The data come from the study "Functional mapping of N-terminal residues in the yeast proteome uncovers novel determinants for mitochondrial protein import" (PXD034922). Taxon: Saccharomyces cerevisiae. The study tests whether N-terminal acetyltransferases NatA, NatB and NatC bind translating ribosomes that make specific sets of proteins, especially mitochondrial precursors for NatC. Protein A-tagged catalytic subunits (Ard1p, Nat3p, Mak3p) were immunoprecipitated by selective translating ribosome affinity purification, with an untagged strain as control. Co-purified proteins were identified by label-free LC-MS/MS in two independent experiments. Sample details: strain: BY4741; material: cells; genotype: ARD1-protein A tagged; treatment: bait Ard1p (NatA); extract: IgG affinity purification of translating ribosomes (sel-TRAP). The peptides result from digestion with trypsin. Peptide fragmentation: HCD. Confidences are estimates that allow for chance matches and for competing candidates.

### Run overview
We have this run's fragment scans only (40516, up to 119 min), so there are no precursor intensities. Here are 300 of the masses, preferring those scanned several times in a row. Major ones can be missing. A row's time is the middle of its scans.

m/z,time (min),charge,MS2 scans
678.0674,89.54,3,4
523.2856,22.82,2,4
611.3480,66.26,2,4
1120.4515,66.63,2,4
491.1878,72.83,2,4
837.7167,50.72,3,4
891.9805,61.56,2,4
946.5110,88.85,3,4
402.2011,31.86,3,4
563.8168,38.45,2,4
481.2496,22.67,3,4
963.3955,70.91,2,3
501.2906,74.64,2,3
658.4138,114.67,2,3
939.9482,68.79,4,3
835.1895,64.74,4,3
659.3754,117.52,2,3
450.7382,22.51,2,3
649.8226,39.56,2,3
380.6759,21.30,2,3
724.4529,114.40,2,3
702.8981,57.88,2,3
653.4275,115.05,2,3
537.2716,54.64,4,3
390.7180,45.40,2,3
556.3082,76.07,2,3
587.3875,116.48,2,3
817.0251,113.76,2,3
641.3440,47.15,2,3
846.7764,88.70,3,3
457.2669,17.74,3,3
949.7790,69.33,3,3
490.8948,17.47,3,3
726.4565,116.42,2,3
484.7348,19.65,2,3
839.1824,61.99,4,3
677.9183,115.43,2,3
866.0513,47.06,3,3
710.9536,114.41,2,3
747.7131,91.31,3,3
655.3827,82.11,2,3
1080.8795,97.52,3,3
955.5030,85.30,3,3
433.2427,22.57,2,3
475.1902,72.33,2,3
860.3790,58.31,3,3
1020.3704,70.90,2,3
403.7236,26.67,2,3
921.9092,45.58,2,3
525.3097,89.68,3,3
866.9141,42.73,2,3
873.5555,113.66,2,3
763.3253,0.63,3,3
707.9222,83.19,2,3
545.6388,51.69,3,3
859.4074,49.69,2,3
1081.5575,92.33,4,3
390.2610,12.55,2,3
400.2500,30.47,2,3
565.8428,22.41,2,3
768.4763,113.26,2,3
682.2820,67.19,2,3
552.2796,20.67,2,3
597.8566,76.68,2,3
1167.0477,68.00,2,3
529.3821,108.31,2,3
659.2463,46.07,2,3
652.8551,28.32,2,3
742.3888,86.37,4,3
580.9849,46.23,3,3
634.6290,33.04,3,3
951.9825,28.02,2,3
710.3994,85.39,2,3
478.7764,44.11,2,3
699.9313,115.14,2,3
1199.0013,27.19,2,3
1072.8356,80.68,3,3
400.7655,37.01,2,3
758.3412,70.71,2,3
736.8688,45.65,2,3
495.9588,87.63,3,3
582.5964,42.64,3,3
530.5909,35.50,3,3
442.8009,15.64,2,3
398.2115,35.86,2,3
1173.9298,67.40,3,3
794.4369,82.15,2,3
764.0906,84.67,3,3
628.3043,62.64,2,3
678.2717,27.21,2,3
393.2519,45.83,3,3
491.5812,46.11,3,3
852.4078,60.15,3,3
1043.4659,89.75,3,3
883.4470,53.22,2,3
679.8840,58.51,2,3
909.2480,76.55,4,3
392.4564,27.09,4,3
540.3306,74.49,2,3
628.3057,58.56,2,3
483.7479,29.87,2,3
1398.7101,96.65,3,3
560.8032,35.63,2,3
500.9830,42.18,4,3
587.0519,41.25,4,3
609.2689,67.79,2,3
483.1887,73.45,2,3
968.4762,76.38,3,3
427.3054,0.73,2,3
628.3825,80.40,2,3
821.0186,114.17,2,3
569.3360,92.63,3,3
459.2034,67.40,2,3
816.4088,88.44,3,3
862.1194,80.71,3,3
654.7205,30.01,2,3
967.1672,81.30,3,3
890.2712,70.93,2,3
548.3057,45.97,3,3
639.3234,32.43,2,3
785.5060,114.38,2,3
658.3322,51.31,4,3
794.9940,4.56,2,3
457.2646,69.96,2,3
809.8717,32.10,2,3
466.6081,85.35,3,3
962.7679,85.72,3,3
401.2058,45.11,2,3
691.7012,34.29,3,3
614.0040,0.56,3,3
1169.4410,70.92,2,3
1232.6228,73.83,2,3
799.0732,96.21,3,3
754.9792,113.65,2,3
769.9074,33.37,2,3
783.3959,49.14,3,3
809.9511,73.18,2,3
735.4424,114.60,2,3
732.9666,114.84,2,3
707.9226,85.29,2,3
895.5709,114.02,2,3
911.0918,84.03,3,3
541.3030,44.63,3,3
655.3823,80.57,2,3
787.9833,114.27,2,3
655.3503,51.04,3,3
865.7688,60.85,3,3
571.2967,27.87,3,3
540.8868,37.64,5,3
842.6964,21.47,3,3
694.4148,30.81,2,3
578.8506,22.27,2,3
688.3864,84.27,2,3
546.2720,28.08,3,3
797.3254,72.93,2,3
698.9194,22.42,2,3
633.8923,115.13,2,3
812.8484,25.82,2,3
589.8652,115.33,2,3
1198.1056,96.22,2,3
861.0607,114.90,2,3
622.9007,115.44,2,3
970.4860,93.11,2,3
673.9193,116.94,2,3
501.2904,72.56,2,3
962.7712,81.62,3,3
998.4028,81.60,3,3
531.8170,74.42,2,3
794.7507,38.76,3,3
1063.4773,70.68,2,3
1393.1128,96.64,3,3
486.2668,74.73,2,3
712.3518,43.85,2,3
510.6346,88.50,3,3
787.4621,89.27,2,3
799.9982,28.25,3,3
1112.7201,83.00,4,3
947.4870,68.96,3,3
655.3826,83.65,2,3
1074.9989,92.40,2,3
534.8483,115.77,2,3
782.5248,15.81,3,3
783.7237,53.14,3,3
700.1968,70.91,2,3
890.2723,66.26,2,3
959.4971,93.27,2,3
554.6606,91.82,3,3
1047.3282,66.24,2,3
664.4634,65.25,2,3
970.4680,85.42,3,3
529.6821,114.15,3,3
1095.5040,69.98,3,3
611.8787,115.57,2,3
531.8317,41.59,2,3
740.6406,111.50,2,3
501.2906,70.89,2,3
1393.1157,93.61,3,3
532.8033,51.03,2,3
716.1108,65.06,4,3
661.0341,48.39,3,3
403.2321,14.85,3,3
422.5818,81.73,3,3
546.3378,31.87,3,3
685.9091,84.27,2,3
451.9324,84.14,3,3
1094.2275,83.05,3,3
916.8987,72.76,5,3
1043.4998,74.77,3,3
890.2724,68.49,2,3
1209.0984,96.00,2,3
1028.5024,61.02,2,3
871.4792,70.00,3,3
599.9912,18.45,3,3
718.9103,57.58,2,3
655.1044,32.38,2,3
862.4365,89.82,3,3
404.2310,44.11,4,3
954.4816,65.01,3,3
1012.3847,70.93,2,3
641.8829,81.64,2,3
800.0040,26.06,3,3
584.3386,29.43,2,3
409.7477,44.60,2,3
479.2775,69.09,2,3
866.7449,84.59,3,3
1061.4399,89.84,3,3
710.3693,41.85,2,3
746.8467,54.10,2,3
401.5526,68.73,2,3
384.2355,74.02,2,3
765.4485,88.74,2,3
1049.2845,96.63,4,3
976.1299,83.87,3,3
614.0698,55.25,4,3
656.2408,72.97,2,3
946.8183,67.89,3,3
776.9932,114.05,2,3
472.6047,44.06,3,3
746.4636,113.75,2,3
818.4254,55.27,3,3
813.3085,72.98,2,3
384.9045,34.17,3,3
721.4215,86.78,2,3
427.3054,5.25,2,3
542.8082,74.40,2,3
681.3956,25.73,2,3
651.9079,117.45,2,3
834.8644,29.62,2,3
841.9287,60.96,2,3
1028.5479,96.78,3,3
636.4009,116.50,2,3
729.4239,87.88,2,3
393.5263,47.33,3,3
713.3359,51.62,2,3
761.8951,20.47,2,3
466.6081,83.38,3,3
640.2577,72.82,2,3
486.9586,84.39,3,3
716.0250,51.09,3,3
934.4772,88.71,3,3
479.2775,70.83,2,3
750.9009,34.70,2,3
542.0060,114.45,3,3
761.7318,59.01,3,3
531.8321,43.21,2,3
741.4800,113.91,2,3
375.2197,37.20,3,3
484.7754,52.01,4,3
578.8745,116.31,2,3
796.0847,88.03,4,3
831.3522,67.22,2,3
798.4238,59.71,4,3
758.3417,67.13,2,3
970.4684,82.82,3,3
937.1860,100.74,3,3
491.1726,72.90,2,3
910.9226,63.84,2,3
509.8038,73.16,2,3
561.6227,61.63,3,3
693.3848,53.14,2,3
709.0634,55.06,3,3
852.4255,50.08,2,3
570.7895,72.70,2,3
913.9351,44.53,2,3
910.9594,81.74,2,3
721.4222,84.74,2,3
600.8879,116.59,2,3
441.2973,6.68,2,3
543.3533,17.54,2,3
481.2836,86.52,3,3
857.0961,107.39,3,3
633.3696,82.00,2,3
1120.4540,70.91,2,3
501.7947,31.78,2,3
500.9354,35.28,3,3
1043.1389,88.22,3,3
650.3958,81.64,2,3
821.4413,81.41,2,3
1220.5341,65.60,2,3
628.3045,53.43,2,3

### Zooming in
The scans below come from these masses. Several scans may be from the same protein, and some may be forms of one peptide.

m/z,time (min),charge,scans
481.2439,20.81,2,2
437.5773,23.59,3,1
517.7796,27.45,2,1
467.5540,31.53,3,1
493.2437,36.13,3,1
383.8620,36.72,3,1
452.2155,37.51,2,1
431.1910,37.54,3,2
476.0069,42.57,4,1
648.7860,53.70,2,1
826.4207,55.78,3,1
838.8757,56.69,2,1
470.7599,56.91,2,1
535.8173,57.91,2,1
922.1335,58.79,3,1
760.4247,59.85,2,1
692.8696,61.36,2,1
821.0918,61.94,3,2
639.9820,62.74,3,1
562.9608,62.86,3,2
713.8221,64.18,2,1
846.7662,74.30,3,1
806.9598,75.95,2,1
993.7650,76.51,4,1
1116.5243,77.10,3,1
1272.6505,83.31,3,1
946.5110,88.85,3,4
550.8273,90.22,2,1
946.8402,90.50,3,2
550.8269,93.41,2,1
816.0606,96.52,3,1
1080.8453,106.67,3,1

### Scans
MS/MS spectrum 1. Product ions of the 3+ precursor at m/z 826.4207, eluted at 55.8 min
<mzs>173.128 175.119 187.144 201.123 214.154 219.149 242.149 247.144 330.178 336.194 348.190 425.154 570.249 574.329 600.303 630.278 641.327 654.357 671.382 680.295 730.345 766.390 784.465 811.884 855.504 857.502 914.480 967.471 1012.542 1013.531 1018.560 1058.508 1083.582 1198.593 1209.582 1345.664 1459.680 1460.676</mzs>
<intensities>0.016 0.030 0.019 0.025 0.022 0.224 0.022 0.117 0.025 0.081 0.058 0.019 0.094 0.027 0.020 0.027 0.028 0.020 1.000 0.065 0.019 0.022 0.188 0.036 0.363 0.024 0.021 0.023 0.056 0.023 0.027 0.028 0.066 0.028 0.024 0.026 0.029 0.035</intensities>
Interpretation: FVTISVHEVADM(+15.99)NYAIPANTIR (0.99)
Source protein: Eukaryotic translation initiation factor 3 subunit B (PRT1, P06103)
Fragment annotation:
mz,ion
173.128,internal VT-CO
175.119,y1
201.123,internal VT
219.149,a2
247.144,b2
330.178,b3-H2O
336.194,y6++
348.190,b3
574.329,y5
654.357,y6-NH3
671.382,y6
730.345,b13++
784.465,y7
811.884,b14++
855.504,y8
1012.542,b9
1018.560,y9
1083.582,b10
1459.680,b13
1460.676,b13 13C

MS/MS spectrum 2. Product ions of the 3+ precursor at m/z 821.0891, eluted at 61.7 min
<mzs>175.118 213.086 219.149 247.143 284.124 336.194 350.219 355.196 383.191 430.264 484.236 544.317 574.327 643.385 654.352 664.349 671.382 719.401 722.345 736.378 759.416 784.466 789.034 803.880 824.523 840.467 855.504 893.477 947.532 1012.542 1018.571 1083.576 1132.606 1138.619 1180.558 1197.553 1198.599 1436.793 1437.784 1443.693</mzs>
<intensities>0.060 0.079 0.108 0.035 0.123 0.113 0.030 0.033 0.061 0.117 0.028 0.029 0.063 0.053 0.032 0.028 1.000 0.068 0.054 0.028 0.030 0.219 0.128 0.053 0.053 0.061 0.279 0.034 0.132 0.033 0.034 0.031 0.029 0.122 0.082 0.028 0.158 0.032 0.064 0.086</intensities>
Against scan 1, this peptide measures about 15.99 Da lighter. The peaks in common include scan 1's b10, y1, y5, y6, y6++, y7, y8 and y9. Shifted by that mass, divided by the ion's charge: that scan's b13 to 1443.693, b13++ to 722.345, b14++ to 803.880.
Interpretation: FVTISVHEVADMNYAIPANTIR (0.99)
Source protein: Eukaryotic translation initiation factor 3 subunit B (PRT1, P06103)
Fragment annotation:
mz,ion
175.118,y1
219.149,a2
247.143,b2
336.194,y6++
574.327,y5
654.352,y6-NH3
671.382,y6
722.345,b13++
784.466,y7
803.880,b14++
855.504,y8
1012.542,b9
1018.571,y9
1083.576,b10
1132.606,y10
1198.599,b11
1443.693,b13

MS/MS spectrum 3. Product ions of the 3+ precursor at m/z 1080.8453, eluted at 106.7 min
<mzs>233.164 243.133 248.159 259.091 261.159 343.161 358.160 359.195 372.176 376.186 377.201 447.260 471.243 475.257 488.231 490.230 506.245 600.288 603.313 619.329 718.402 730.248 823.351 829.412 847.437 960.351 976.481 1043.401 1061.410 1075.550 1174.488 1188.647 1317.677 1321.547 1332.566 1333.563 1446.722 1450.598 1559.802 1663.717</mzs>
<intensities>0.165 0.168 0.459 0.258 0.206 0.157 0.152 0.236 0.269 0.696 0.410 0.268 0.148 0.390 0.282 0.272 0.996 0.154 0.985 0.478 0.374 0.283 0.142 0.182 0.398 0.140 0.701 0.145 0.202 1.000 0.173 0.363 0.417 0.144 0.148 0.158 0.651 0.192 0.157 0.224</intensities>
Interpretation: IFDVQPEDASDDFTTIEEIVEEVLEETK (0.99)
Source protein: Eukaryotic translation initiation factor 3 subunit B (PRT1, P06103)
Fragment annotation:
mz,ion
233.164,a2
243.133,internal IE
248.159,y2
259.091,internal EE
261.159,b2
343.161,internal DVQ
358.160,internal VEE
359.195,y3-H2O
372.176,internal IEE
376.186,b3
377.201,y3
447.260,a4
471.243,internal EEIV
475.257,b4
488.231,y4-H2O
490.230,internal FDVQ
506.245,y4
603.313,b5
619.329,y5
718.402,y6
829.412,b7
847.437,y7
976.481,y8
1075.550,y9
1188.647,y10
1317.677,y11
1332.566,b12
1333.563,b12 13C
1446.722,y12
1559.802,y13
1663.717,b15-H2O

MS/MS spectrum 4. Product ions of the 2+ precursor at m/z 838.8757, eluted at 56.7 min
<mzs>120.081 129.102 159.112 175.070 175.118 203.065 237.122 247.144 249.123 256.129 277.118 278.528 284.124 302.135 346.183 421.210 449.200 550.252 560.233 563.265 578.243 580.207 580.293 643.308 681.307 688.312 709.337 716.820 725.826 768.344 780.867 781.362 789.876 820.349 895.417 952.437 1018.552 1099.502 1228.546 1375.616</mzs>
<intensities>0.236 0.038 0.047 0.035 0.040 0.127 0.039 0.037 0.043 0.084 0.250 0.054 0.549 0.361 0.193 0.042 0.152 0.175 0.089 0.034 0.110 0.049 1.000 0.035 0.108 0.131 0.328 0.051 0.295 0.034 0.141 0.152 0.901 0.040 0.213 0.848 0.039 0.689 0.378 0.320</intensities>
Interpretation: DSVFEFGWEPHGNR (0.99)
Source protein: Eukaryotic translation initiation factor 3 subunit B (PRT1, P06103)
Fragment annotation:
mz,ion
120.081,imm(F)
175.070,a2
175.118,y1
203.065,b2
247.144,internal VF
249.123,internal FE-CO
277.118,internal FE
284.124,b3-H2O
302.135,b3
346.183,y3
421.210,a4
449.200,b4
550.252,y9++
560.233,b5-H2O
563.265,y5-NH3
578.243,b5
580.293,y5
688.312,y11++
709.337,y6
781.362,y13++
895.417,y7
952.437,y8
1099.502,y9
1228.546,y10
1375.616,y11

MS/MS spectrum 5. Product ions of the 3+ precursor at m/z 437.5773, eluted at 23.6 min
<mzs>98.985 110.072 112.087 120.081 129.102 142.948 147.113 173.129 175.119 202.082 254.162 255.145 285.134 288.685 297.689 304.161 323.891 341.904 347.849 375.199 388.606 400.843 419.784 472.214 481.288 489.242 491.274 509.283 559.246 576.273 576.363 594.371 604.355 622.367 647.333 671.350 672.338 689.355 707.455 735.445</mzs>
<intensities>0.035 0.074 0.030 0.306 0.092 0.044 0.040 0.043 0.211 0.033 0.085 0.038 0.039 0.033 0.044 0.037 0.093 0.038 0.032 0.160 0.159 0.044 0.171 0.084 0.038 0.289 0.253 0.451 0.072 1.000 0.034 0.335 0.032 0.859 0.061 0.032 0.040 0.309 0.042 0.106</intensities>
Interpretation: PRPASILSNAER (0.99)
Source protein: Eukaryotic translation initiation factor 3 subunit B (PRT1, P06103)
Fragment annotation:
mz,ion
112.087,imm(R-NH3)
175.119,y1
202.082,internal SN
254.162,b2
255.145,b5++
304.161,y2
375.199,y3
472.214,y4-NH3
481.288,a5
489.242,y4
491.274,b5-H2O
509.283,b5
559.246,y5-NH3
576.273,y5
594.371,a6
604.355,b6-H2O
622.367,b6
671.350,y6-H2O
672.338,y6-NH3
689.355,y6
707.455,a7
735.445,b7

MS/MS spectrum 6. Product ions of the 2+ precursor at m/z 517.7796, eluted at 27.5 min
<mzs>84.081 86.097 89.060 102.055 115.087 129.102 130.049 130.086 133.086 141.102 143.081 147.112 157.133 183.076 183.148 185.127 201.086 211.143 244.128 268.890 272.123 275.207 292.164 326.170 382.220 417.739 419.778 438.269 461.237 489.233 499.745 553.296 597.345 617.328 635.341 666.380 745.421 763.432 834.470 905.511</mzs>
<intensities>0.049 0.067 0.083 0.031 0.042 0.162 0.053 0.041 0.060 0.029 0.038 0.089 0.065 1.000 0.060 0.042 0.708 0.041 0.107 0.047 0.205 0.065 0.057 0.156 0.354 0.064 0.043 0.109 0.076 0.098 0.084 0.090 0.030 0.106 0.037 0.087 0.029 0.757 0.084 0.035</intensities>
Interpretation: (+42.01)-SAAPLDYKK (0.99)
Source protein: Inosine-5'-monophosphate dehydrogenase 4 (IMD4, P50094)
Fragment annotation:
mz,ion
84.081,imm(K-NH3)
86.097,imm(L/I)
102.055,a1
115.087,internal AA-CO
129.102,y1-H2O
130.049,b1
130.086,y1-NH3
143.081,internal AA
147.112,y1
183.076,b2-H2O
183.148,internal PL-CO
201.086,b2
211.143,internal PL
244.128,a3
272.123,b3
275.207,y2
292.164,internal YK
326.170,internal PLD
382.220,y6++
417.739,y7++
438.269,y3
489.233,internal PLDY
553.296,y4
617.328,internal PLDYK
666.380,y5
745.421,y6-H2O
763.432,y6
834.470,y7
905.511,y8

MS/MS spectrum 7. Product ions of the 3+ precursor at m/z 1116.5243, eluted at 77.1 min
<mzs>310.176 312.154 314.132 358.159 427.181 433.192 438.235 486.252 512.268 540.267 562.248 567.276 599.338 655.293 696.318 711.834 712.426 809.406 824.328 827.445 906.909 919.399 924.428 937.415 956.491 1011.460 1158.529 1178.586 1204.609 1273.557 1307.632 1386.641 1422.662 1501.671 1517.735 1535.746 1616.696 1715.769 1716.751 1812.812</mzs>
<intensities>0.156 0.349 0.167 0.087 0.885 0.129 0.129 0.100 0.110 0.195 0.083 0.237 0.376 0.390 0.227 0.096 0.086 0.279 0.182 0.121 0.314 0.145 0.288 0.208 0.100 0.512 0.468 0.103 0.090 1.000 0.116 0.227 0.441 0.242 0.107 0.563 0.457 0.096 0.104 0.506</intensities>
Interpretation: TTETFEDIKLEDIPVDDIDFSDLEEQYK (0.99)
Source protein: Eukaryotic translation initiation factor 3 subunit B (PRT1, P06103)
Fragment annotation:
mz,ion
310.176,y2
312.154,internal PVD
314.132,b3-H2O
358.159,internal EDI
427.181,internal PVDD
433.192,b4
438.235,y3
486.252,internal EDIK
540.267,internal PVDDI
562.248,b5-H2O
567.276,y4
655.293,internal PVDDID
696.318,y5
711.834,b12++
809.406,y6
824.328,b7
906.909,y15++
919.399,b8-H2O
924.428,y7
937.415,b8
1011.460,y8
1158.529,y9
1178.586,b10
1273.557,y10
1307.632,b11
1386.641,y11
1422.662,b12
1501.671,y12
1517.735,b13-H2O
1535.746,b13
1616.696,y13
1715.769,y14
1812.812,y15

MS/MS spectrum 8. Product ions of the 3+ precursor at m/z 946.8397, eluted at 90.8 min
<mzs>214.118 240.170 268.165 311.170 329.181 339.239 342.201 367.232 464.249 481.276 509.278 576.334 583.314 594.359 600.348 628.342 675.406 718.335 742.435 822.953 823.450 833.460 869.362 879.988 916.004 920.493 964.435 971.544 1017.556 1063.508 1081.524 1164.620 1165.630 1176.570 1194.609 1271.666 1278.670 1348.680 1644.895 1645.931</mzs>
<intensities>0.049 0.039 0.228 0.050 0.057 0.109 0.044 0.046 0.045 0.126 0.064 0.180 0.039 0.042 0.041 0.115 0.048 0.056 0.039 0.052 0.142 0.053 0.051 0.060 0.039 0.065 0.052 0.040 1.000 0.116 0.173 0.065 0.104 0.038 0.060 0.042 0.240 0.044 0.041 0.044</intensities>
Interpretation: GGLTYN(+0.98)DFLVLPGLVNFPSSAVSLQTK (0.85); else none of these (0.15)
Source protein: Inosine-5'-monophosphate dehydrogenase 4 (IMD4, P50094)
Fragment annotation:
mz,ion
214.118,internal VN
268.165,internal LPG
311.170,b4-H2O
329.181,b4
367.232,internal VLPG
481.276,internal PGLVN
509.278,y10++
576.334,y5
628.342,internal PGLVNF
675.406,y6
822.953,y16++
833.460,y8
869.362,b8
920.493,y9
964.435,b9-H2O
1017.556,y10
1063.508,b10-H2O
1081.524,b10
1164.620,y11
1165.630,y22-NH3++
1176.570,b11-H2O
1194.609,b11
1278.670,y12
1348.680,b13
1644.895,y16

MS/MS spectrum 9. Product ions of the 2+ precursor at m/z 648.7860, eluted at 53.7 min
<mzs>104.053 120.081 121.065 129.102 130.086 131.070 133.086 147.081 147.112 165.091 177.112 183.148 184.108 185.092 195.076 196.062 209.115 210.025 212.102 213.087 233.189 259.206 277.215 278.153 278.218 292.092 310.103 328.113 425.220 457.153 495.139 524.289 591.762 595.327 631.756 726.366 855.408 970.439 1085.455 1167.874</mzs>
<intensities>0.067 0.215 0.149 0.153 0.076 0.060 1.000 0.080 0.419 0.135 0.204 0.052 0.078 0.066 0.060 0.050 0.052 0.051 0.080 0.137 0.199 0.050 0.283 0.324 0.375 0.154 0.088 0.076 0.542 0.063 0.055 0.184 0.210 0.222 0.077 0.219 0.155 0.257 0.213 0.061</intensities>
Interpretation: NPDDEMAVFMK (0.99)
Source protein: ATP-dependent RNA helicase DBP10 (DBP10, Q12389)
Fragment annotation:
mz,ion
104.053,imm(M)
120.081,imm(F)
129.102,y1-H2O
130.086,y1-NH3
147.112,y1
184.108,a2
185.092,internal PD-CO
195.076,b2-NH3
212.102,b2
213.087,internal PD
278.153,y2
310.103,b3-NH3
328.113,internal PDD
425.220,y3
457.153,internal PDDE
524.289,y4
591.762,y10++
595.327,y5
726.366,y6
855.408,y7
970.439,y8
1085.455,y9

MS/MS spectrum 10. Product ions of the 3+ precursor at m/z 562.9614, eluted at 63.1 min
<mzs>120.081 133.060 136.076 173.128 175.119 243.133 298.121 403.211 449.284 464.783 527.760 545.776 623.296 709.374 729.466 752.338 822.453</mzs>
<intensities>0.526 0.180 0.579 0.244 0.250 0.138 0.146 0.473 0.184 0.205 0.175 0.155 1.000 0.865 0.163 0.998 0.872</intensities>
Interpretation: HIVVMELIEGYPMR (0.99)
Source protein: Serine/threonine-protein kinase RIO2 (RIO2, P40160)
Fragment annotation:
mz,ion
136.076,imm(Y)
175.119,y1
243.133,internal EL
403.211,y3
449.284,b4
623.296,y5
709.374,b6
752.338,y6
822.453,b7

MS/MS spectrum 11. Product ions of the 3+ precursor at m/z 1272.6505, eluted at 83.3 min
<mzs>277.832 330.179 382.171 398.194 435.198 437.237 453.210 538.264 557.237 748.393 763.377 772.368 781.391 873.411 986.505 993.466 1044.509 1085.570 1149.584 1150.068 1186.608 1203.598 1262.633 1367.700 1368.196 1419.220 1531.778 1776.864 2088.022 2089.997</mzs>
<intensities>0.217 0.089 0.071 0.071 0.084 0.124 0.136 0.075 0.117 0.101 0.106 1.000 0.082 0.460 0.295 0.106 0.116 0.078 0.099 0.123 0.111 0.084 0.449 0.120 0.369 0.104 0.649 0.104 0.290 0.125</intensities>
Interpretation: ISFFAQSLSTPIPEPLPVDNMPTFTVLTPHYAER (0.90)
Source protein: 1,3-beta-glucan synthase component FKS1 (FKS1, P38631) (or a close relative)
Fragment annotation:
mz,ion
330.179,b3-H2O
437.237,internal PIPE
453.210,internal SFFA
538.264,y4
557.237,internal PVDNM
763.377,b7-H2O
772.368,y6
781.391,b7
873.411,y7
986.505,y8
1044.509,y18++
1085.570,y9
1149.584,y20++
1186.608,y10
1262.633,y22++
1367.700,y24++
1368.196,y24++ 13C
1531.778,y13
1776.864,y15
2088.022,y18

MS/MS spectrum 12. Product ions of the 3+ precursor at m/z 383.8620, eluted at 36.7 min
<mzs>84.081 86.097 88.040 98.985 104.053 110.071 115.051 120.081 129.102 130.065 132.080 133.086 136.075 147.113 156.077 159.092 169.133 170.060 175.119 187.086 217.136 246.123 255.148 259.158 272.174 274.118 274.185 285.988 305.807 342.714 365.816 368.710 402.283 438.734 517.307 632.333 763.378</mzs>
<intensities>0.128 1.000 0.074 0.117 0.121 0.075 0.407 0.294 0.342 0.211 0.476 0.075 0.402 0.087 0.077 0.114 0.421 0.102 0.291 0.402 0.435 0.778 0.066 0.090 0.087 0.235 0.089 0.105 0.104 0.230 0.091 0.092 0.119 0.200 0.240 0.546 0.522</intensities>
Interpretation: SWLMDDKVR (0.99)
Source protein: Eukaryotic translation initiation factor 3 subunit B (PRT1, P06103)
Fragment annotation:
mz,ion
84.081,imm(K-NH3)
86.097,imm(L/I)
88.040,imm(D)
104.053,imm(M)
159.092,imm(W)
175.119,y1
246.123,a2
259.158,y4++
274.118,b2
274.185,y2
402.283,y3
438.734,y7++
517.307,y4
632.333,y5
763.378,y6

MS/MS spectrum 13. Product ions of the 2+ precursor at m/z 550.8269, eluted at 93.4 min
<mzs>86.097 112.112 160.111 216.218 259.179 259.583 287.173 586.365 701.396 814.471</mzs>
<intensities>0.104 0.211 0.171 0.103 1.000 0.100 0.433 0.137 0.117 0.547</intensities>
Interpretation: AKSLVEQVAR (0.60); else none of these (0.40)
Source protein: Nucleolar GTP-binding protein 1 (NOG1, Q02892), if the peptide is right
Fragment annotation:
mz,ion
86.097,imm(L/I)
259.179,a3
287.173,b3
701.396,y6
814.471,y7

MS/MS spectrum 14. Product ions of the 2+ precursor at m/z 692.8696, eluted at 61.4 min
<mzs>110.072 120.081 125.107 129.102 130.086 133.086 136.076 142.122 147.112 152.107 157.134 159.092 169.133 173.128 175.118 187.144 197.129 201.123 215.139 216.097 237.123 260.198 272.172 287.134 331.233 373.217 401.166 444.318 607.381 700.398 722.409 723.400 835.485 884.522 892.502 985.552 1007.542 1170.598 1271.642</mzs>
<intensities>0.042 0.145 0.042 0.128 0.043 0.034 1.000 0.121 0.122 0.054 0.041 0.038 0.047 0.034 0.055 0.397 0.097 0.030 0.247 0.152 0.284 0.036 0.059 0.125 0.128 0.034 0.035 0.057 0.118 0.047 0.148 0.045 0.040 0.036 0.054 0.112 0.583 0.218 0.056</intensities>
Interpretation: LTYN(+0.98)GIDYLALK (0.99)
Source protein: Serine/threonine-protein kinase RIO2 (RIO2, P40160)
Fragment annotation:
mz,ion
129.102,y1-H2O
130.086,y1-NH3
136.076,imm(Y)
147.112,y1
187.144,a2
197.129,b2-H2O
215.139,b2
260.198,y2
331.233,y3
401.166,internal N(+0.98)GID
444.318,y4
607.381,y5
722.409,y6
835.485,y7
892.502,y8
1007.542,y9
1170.598,y10
1271.642,y11

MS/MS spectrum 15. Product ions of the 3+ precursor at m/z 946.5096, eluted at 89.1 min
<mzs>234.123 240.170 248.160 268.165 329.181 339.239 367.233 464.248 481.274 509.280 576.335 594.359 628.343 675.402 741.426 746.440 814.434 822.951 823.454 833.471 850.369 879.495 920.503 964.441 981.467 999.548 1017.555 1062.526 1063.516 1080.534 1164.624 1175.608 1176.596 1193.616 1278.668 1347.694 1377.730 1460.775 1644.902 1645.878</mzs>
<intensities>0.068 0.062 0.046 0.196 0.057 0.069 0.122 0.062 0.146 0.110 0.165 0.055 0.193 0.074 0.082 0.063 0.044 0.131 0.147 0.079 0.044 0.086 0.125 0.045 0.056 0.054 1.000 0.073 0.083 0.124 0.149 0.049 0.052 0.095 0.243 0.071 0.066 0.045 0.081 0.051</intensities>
Relative to scan 8, this peptide measures about 0.99 Da lighter. Recurring here: that scan's y8, y9, y10, y10++, y11, y12, y16 and y16++. Shifted by that mass: scan 8's b10 to 1080.534, b11 to 1193.616, b13 to 1347.694.
Interpretation: GGLTYNDFLVLPGLVNFPSSAVSLQTK (0.99)
Source protein: Inosine-5'-monophosphate dehydrogenase 4 (IMD4, P50094)
Fragment annotation:
mz,ion
248.160,y2
268.165,internal LPG
329.181,b4
367.233,internal VLPG
481.274,internal PGLVN
509.280,y10++
576.335,y5
628.343,internal PGLVNF
675.402,y6
746.440,y7
814.434,y16-NH3++
822.951,y16++
823.454,y16++ 13C
833.471,y8
850.369,b8-H2O
879.495,y17++
920.503,y9
964.441,b9-NH3
981.467,b9
999.548,y10-H2O
1017.555,y10
1062.526,b10-H2O
1063.516,b10-NH3
1080.534,b10
1164.624,y11
1175.608,b11-H2O
1176.596,b11-NH3
1193.616,b11
1278.668,y12
1347.694,b13
1377.730,y13
1460.775,b14
1644.902,y16

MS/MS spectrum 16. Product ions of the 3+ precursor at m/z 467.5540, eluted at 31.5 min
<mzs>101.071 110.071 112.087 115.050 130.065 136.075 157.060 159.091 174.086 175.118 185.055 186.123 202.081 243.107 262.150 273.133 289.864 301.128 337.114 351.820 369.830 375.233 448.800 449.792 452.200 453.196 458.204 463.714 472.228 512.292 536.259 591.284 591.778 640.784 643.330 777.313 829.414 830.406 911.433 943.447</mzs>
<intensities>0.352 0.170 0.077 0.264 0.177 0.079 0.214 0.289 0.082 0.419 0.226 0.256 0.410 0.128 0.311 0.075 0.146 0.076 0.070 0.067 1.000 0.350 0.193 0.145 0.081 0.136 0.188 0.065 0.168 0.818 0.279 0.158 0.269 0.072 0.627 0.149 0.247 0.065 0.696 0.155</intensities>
Interpretation: SNQGANWMHLSR (0.99)
Source protein: Serine/threonine-protein kinase RIO2 (RIO2, P40160)
Fragment annotation:
mz,ion
101.071,imm(Q)
110.071,imm(H)
112.087,imm(R-NH3)
159.091,imm(W)
174.086,a2
175.118,y1
185.055,b2-NH3
202.081,b2
243.107,internal NQ
262.150,y2
273.133,internal NW-CO
301.128,internal NW
375.233,y3
463.714,y7-NH3++
472.228,y7++
512.292,y4
536.259,y9++
591.284,y10-H2O++
591.778,y10-NH3++
643.330,y5
829.414,y6
943.447,y7

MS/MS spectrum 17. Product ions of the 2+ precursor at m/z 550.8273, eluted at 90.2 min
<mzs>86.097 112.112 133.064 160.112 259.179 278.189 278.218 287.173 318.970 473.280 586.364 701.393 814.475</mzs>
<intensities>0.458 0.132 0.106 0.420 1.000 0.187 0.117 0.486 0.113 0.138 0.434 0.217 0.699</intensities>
Interpretation: AKSLVEQVAR (0.90)
Source protein: Nucleolar GTP-binding protein 1 (NOG1, Q02892)
Fragment annotation:
mz,ion
86.097,imm(L/I)
259.179,a3
287.173,b3
473.280,y4
701.393,y6
814.475,y7

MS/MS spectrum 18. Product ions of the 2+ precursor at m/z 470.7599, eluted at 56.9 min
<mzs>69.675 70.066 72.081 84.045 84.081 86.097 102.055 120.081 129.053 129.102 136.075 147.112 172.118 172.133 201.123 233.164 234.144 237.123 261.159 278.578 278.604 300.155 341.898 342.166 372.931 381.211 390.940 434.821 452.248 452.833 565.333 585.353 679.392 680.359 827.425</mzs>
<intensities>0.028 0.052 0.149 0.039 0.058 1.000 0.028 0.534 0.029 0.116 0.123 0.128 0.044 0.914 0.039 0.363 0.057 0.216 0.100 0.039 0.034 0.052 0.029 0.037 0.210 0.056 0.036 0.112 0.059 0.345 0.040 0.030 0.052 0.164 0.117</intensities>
Interpretation: LFDIAFSK (0.99)
Source protein: Transcription factor PDR1 (PDR1, P12383)
Fragment annotation:
mz,ion
84.081,imm(K-NH3)
86.097,imm(L/I)
120.081,imm(F)
129.102,y1-H2O
147.112,y1
233.164,a2
234.144,y2
261.159,b2
300.155,internal DIA
381.211,y3
452.248,y4
565.333,y5
680.359,y6
827.425,y7

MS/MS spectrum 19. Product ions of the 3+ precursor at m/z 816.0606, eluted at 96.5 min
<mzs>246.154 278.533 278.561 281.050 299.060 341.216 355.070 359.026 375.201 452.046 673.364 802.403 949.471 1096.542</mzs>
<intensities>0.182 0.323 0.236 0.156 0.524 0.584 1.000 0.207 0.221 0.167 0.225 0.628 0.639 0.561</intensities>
Interpretation: LFNLFSPAEAMEFFEANEIAR (0.90)
Source protein: 25S rRNA (cytosine(2870)-C(5))-methyltransferase (NOP2, P40991)
Fragment annotation:
mz,ion
246.154,y2
375.201,b3
673.364,y6
802.403,y7
949.471,y8
1096.542,y9

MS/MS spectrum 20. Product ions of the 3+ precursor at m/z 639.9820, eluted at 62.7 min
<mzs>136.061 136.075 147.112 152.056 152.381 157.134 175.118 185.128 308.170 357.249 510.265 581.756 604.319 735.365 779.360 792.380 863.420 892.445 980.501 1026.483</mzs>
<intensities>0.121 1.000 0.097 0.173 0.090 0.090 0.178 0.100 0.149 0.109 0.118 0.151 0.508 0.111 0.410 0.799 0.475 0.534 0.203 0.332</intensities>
Interpretation: GLHLNEDIYAGMNAMLR (0.99)
Source protein: 1,3-beta-glucan synthase component FKS1 (FKS1, P38631)
Fragment annotation:
mz,ion
136.075,imm(Y)
175.118,y1
308.170,b3
604.319,y5
735.365,y6
779.360,b7
792.380,y7
863.420,y8
892.445,b8
1026.483,y9

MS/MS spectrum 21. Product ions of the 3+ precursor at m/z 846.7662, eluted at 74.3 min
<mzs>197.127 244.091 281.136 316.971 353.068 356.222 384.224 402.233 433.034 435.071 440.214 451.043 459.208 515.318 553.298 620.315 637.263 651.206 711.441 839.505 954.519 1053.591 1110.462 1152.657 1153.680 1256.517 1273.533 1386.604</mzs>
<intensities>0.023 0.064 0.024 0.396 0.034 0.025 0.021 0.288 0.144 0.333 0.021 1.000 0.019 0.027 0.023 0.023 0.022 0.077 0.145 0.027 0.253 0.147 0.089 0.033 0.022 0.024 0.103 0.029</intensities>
Interpretation: VTEEFNFDQYIVVN(+0.98)GAPVIPSAK (0.90)
Source protein: Eukaryotic translation initiation factor 3 subunit B (PRT1, P06103)
Fragment annotation:
mz,ion
244.091,internal N(+0.98)GA
356.222,y7++
384.224,y4-H2O
402.233,y4
459.208,b4
515.318,y5
711.441,y7
839.505,y9
954.519,y10
1053.591,y11
1110.462,b9
1152.657,y12
1256.517,b10-NH3
1273.533,b10
1386.604,b11

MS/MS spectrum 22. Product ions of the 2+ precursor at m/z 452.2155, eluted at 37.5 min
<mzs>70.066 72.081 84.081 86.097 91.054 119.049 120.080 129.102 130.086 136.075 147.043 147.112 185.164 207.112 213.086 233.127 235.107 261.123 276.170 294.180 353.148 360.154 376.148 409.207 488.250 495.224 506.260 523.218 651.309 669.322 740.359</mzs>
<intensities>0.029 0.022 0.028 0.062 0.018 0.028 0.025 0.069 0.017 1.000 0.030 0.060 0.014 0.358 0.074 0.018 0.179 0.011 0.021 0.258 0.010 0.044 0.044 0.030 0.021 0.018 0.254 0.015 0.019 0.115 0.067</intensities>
Interpretation: YAYPDFK (0.99)
Source protein: Serine/threonine-protein kinase RIO2 (RIO2, P40160)
Fragment annotation:
mz,ion
70.066,imm(P)
84.081,imm(K-NH3)
120.080,imm(F)
129.102,y1-H2O
130.086,y1-NH3
136.075,imm(Y)
147.112,y1
207.112,a2
213.086,internal PD
233.127,internal YP-CO
235.107,b2
261.123,internal YP
276.170,y2-H2O
294.180,y2
360.154,internal PDF
376.148,internal YPD
409.207,y3
488.250,y4-H2O
495.224,b4
506.260,y4
523.218,internal YPDF
651.309,y5-H2O
669.322,y5
740.359,y6

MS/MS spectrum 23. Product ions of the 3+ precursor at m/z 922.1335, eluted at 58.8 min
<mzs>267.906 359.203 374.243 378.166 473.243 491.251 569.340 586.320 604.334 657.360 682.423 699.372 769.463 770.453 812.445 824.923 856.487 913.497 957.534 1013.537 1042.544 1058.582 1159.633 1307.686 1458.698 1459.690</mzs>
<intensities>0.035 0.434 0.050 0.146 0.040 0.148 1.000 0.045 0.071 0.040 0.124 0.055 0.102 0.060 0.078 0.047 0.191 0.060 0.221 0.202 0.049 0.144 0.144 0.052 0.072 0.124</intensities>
Interpretation: KVEENVLTEDTAEFTTTSSIPIPSR (0.99)
Source protein: Transcriptional regulatory protein DOT6 (DOT6, P40059)
Fragment annotation:
mz,ion
359.203,y3
378.166,internal EFT
569.340,y5
682.423,y6
699.372,b6
812.445,b7
856.487,y8
913.497,b8
957.534,y9
1042.544,b9
1058.582,y10
1159.633,y11
1458.698,b13
1459.690,b13 13C

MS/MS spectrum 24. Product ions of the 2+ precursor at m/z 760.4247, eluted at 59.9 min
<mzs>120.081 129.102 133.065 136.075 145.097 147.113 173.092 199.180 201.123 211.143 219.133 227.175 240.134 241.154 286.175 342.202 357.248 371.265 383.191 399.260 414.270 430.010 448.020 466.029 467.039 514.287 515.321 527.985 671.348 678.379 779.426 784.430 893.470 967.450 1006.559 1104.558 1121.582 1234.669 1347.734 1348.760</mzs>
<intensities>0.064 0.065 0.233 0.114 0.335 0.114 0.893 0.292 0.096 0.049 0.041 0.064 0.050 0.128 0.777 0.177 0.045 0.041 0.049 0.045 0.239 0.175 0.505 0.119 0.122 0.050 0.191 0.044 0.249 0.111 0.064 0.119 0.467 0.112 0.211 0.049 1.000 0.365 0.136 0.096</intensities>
Interpretation: TALIDINTYTGPLK (0.99)
Source protein: Transcriptional regulatory protein DOT6 (DOT6, P40059)
Fragment annotation:
mz,ion
129.102,y1-H2O
136.075,imm(Y)
145.097,a2
147.113,y1
173.092,b2
199.180,internal LI-CO
211.143,internal PL
227.175,internal LI
286.175,b3
342.202,internal LID
357.248,y3
371.265,a4
399.260,b4
414.270,y4
514.287,b5
515.321,y5
678.379,y6
779.426,y7
893.470,y8
1006.559,y9
1104.558,y10-NH3
1121.582,y10
1234.669,y11
1347.734,y12

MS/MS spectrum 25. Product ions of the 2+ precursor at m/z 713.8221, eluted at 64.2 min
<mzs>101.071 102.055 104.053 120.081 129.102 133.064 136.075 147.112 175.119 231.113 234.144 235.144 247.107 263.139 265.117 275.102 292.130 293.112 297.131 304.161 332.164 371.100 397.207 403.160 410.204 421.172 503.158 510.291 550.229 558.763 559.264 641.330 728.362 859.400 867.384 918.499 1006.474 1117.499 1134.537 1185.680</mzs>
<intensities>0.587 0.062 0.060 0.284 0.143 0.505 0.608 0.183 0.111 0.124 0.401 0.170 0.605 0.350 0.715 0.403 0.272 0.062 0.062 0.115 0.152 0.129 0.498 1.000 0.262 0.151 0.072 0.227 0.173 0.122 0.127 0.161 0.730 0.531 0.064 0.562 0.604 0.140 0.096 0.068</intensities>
Interpretation: EYQFMSMLYSK (0.99)
Source protein: Serine/threonine-protein kinase RIO2 (RIO2, P40160)
Fragment annotation:
mz,ion
101.071,imm(Q)
102.055,a1
104.053,imm(M)
120.081,imm(F)
129.102,y1-H2O
136.075,imm(Y)
147.112,y1
234.144,y2
265.117,a2
275.102,b2-H2O
292.130,internal YQ
293.112,b2
332.164,internal SML
397.207,y3
403.160,b3-H2O
421.172,b3
510.291,y4
550.229,b4-H2O
558.763,y9-H2O++
559.264,y9-H2O++ 13C
641.330,y5
728.362,y6
859.400,y7
1006.474,y8
1117.499,y9-NH3
1134.537,y9

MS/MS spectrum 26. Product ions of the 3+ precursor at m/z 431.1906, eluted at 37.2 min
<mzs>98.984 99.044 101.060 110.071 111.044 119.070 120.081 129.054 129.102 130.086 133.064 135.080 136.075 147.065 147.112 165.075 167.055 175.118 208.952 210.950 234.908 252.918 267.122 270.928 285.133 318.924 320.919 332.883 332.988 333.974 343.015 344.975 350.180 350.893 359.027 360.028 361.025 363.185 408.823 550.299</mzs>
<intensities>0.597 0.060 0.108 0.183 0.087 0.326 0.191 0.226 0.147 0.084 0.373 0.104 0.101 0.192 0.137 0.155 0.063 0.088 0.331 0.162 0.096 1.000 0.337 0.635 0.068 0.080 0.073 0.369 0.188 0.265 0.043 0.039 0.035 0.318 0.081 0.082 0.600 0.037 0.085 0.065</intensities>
Interpretation: unassigned

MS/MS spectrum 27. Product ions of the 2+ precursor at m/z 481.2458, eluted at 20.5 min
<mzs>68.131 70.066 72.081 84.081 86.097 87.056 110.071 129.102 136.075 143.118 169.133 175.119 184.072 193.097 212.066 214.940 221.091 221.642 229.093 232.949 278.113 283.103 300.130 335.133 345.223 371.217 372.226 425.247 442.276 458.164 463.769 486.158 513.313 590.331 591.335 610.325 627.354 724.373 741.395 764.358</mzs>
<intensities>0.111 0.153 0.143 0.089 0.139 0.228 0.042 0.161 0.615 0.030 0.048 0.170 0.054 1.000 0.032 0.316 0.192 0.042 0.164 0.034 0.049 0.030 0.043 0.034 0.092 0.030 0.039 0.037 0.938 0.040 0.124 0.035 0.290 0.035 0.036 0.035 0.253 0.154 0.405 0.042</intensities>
Interpretation: GYNNAPGLR (0.99)
Source protein: ATP-dependent RNA helicase DBP10 (DBP10, Q12389)
Fragment annotation:
mz,ion
70.066,imm(P)
86.097,imm(L/I)
87.056,imm(N)
136.075,imm(Y)
175.119,y1
193.097,a2
221.091,b2
221.642,y4++
229.093,internal NN
278.113,internal YN
300.130,internal NNA
335.133,b3
345.223,y3
425.247,y4-NH3
442.276,y4
513.313,y5
610.325,y6-NH3
627.354,y6
724.373,y7-NH3
741.395,y7

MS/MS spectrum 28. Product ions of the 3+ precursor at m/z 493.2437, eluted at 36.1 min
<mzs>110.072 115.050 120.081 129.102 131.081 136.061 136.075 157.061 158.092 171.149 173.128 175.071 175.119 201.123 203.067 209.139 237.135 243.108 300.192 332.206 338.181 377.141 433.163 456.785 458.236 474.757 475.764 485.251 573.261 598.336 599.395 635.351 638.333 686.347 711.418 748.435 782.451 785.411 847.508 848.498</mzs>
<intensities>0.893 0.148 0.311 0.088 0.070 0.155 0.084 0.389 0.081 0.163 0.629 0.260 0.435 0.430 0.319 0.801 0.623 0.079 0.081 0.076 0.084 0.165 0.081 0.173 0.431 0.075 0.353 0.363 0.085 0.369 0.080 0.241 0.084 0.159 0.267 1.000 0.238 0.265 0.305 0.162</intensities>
Interpretation: SDNQNHALIFYR (0.99)
Source protein: 1,3-beta-glucan synthase component FKS1 (FKS1, P38631) (or a close relative)
Fragment annotation:
mz,ion
110.072,imm(H)
120.081,imm(F)
136.075,imm(Y)
158.092,y1-NH3
175.071,a2
175.119,y1
203.067,b2
338.181,y2
485.251,y3
598.336,y4
638.333,y10++
711.418,y5
782.451,y6

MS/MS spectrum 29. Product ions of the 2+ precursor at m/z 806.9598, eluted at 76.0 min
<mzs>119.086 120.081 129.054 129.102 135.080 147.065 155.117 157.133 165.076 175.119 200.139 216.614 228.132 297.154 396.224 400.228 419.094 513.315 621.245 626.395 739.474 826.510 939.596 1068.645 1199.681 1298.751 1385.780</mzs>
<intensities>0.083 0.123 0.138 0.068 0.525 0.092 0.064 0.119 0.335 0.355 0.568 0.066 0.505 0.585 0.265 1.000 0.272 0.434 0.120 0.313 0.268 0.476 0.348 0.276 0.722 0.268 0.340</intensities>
Interpretation: NLSVMELSILLPQR (0.99)
Source protein: Transcriptional regulatory protein DOT6 (DOT6, P40059)
Fragment annotation:
mz,ion
175.119,y1
200.139,a2
228.132,b2
297.154,b3-H2O
396.224,b4-H2O
400.228,y3
513.315,y4
626.395,y5
739.474,y6
826.510,y7
939.596,y8
1068.645,y9
1199.681,y10
1298.751,y11
1385.780,y12

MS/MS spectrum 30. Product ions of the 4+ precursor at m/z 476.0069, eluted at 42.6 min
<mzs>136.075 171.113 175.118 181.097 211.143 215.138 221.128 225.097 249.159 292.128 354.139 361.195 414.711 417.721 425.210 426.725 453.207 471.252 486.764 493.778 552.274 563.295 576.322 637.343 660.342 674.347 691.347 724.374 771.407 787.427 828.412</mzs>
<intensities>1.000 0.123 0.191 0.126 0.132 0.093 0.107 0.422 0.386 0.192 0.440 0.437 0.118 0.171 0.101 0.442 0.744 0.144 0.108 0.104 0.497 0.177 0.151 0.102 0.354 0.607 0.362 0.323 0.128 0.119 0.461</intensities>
Interpretation: SHEVVPTPLIHQISGMR (0.99)
Source protein: Serine/threonine-protein kinase RIO2 (RIO2, P40160)
Fragment annotation:
mz,ion
175.118,y1
211.143,internal PL
225.097,b2
354.139,b3
414.711,y7++
425.210,a4
453.207,b4
471.252,y8++
552.274,b5
563.295,y5
576.322,y10++
691.347,y6
828.412,y7

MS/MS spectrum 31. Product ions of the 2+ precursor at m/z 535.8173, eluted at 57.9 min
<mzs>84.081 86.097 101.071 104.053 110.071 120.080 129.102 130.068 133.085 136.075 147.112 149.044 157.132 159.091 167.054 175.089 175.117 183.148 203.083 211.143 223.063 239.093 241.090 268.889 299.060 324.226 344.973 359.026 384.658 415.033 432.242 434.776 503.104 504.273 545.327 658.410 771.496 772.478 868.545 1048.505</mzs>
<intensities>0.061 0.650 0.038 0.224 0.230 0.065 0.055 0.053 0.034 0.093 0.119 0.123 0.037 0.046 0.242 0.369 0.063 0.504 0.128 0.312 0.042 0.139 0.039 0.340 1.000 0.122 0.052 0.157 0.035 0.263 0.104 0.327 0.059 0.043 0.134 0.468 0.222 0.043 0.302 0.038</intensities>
Interpretation: MAPILLGLDK (0.99)
Source protein: Sphingoid long chain base kinase 5 (LCB5, Q06147)
Fragment annotation:
mz,ion
84.081,imm(K-NH3)
86.097,imm(L/I)
104.053,imm(M)
129.102,y1-H2O
147.112,y1
175.089,a2
183.148,internal PI-CO
203.083,b2
211.143,internal PI
324.226,internal PIL
432.242,y4
434.776,y8++
545.327,y5
658.410,y6
771.496,y7
868.545,y8

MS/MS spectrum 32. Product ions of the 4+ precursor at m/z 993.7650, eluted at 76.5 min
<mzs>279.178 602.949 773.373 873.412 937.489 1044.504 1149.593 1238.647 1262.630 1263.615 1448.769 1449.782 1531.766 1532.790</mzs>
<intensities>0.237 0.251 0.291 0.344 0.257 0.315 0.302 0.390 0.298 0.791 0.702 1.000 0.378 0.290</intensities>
Relative to scan 11, the neutral mass is about 156.10 Da heavier. Shared peaks include scan 11's y7, y13, y18++, y20++ and y22++. Moved by the same mass: scan 11's b7 to 937.489 (b8 here).
Interpretation: RISFFAQSLSTPIPEPLPVDNMPTFTVLTPHYAER (0.60); else none of these (0.40)
Source protein: 1,3-beta-glucan synthase component FKS1 (FKS1, P38631) (or a close relative), if the peptide is right
Fragment annotation:
mz,ion
873.412,y7
937.489,b8
1044.504,y18++
1149.593,y20++
1238.647,b11
1262.630,y22++
1448.769,b13
1449.782,b13 13C
1531.766,y13

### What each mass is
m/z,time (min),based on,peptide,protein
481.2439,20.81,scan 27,GYNNAPGLR,DBP10
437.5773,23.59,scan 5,PRPASILSNAER,PRT1
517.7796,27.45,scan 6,(+42.01)-SAAPLDYKK,IMD4
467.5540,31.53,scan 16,SNQGANWMHLSR,RIO2
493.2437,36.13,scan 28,SDNQNHALIFYR,FKS1 (or a close relative)
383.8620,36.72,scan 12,SWLMDDKVR,PRT1
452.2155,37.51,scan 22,YAYPDFK,RIO2
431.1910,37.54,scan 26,not assigned,-
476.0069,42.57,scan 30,SHEVVPTPLIHQISGMR,RIO2
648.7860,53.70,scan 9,NPDDEMAVFMK,DBP10
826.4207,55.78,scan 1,FVTISVHEVADM(+15.99)NYAIPANTIR,PRT1
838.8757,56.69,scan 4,DSVFEFGWEPHGNR,PRT1
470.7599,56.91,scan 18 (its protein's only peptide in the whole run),LFDIAFSK,PDR1 (rests on one peptide)
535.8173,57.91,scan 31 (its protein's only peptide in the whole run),MAPILLGLDK,LCB5 (rests on one peptide)
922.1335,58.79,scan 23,KVEENVLTEDTAEFTTTSSIPIPSR,DOT6
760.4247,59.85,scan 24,TALIDINTYTGPLK,DOT6
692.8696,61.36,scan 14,LTYN(+0.98)GIDYLALK,RIO2
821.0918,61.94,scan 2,FVTISVHEVADMNYAIPANTIR,PRT1
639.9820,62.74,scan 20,GLHLNEDIYAGMNAMLR,FKS1
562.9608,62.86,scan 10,HIVVMELIEGYPMR,RIO2
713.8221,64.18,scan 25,EYQFMSMLYSK,RIO2
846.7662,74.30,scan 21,VTEEFNFDQYIVVN(+0.98)GAPVIPSAK,PRT1
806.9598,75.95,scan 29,NLSVMELSILLPQR,DOT6
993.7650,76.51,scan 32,RISFFAQSLSTPIPEPLPVDNMPTFTVLTPHYAER (uncertain),"FKS1 (or a close relative), if the peptide is right"
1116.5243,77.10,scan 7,TTETFEDIKLEDIPVDDIDFSDLEEQYK,PRT1
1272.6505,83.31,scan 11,ISFFAQSLSTPIPEPLPVDNMPTFTVLTPHYAER,FKS1 (or a close relative)
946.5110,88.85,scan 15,GGLTYNDFLVLPGLVNFPSSAVSLQTK,IMD4
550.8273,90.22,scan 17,AKSLVEQVAR,NOG1
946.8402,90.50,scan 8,GGLTYN(+0.98)DFLVLPGLVNFPSSAVSLQTK,IMD4
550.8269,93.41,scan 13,AKSLVEQVAR (uncertain),"NOG1, if the peptide is right"
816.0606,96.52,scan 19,LFNLFSPAEAMEFFEANEIAR,NOP2
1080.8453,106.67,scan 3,IFDVQPEDASDDFTTIEEIVEEVLEETK,PRT1

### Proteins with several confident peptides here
- Scans 1, 2, 3, 4, 5, 7, 12 and 21: 7 peptides of Eukaryotic translation initiation factor 3 subunit B (PRT1, P06103). These scans cover residues 41-91, 191-199, 487-522, 662-673 and 732-759 of its 763 residues.
- Scans 6, 8 and 15: 2 peptides of Inosine-5'-monophosphate dehydrogenase 4 (IMD4, P50094). These scans cover residues 2-10 and 36-62 of its 524 residues.
- Scans 9 and 27: 2 peptides of ATP-dependent RNA helicase DBP10 (DBP10, Q12389). These scans cover residues 694-704 and 955-963 of its 995 residues.
- Scans 10, 14, 16, 22, 25 and 30: 6 peptides of Serine/threonine-protein kinase RIO2 (RIO2, P40160). These scans cover residues 28-44, 75-86, 145-156, 162-172, 185-198 and 306-312 of its 425 residues.
- Scans 11, 20 and 28: 3 peptides of 1,3-beta-glucan synthase component FKS1 (FKS1, P38631). These scans cover residues 819-852, 1083-1094 and 1216-1232 of its 1876 residues. 2 of the peptides could also come from a close relative. Scan 32 may belong here too.
- Scans 23, 24 and 29: 3 peptides of Transcriptional regulatory protein DOT6 (DOT6, P40059). These scans cover residues 126-139, 156-180 and 454-467 of its 670 residues.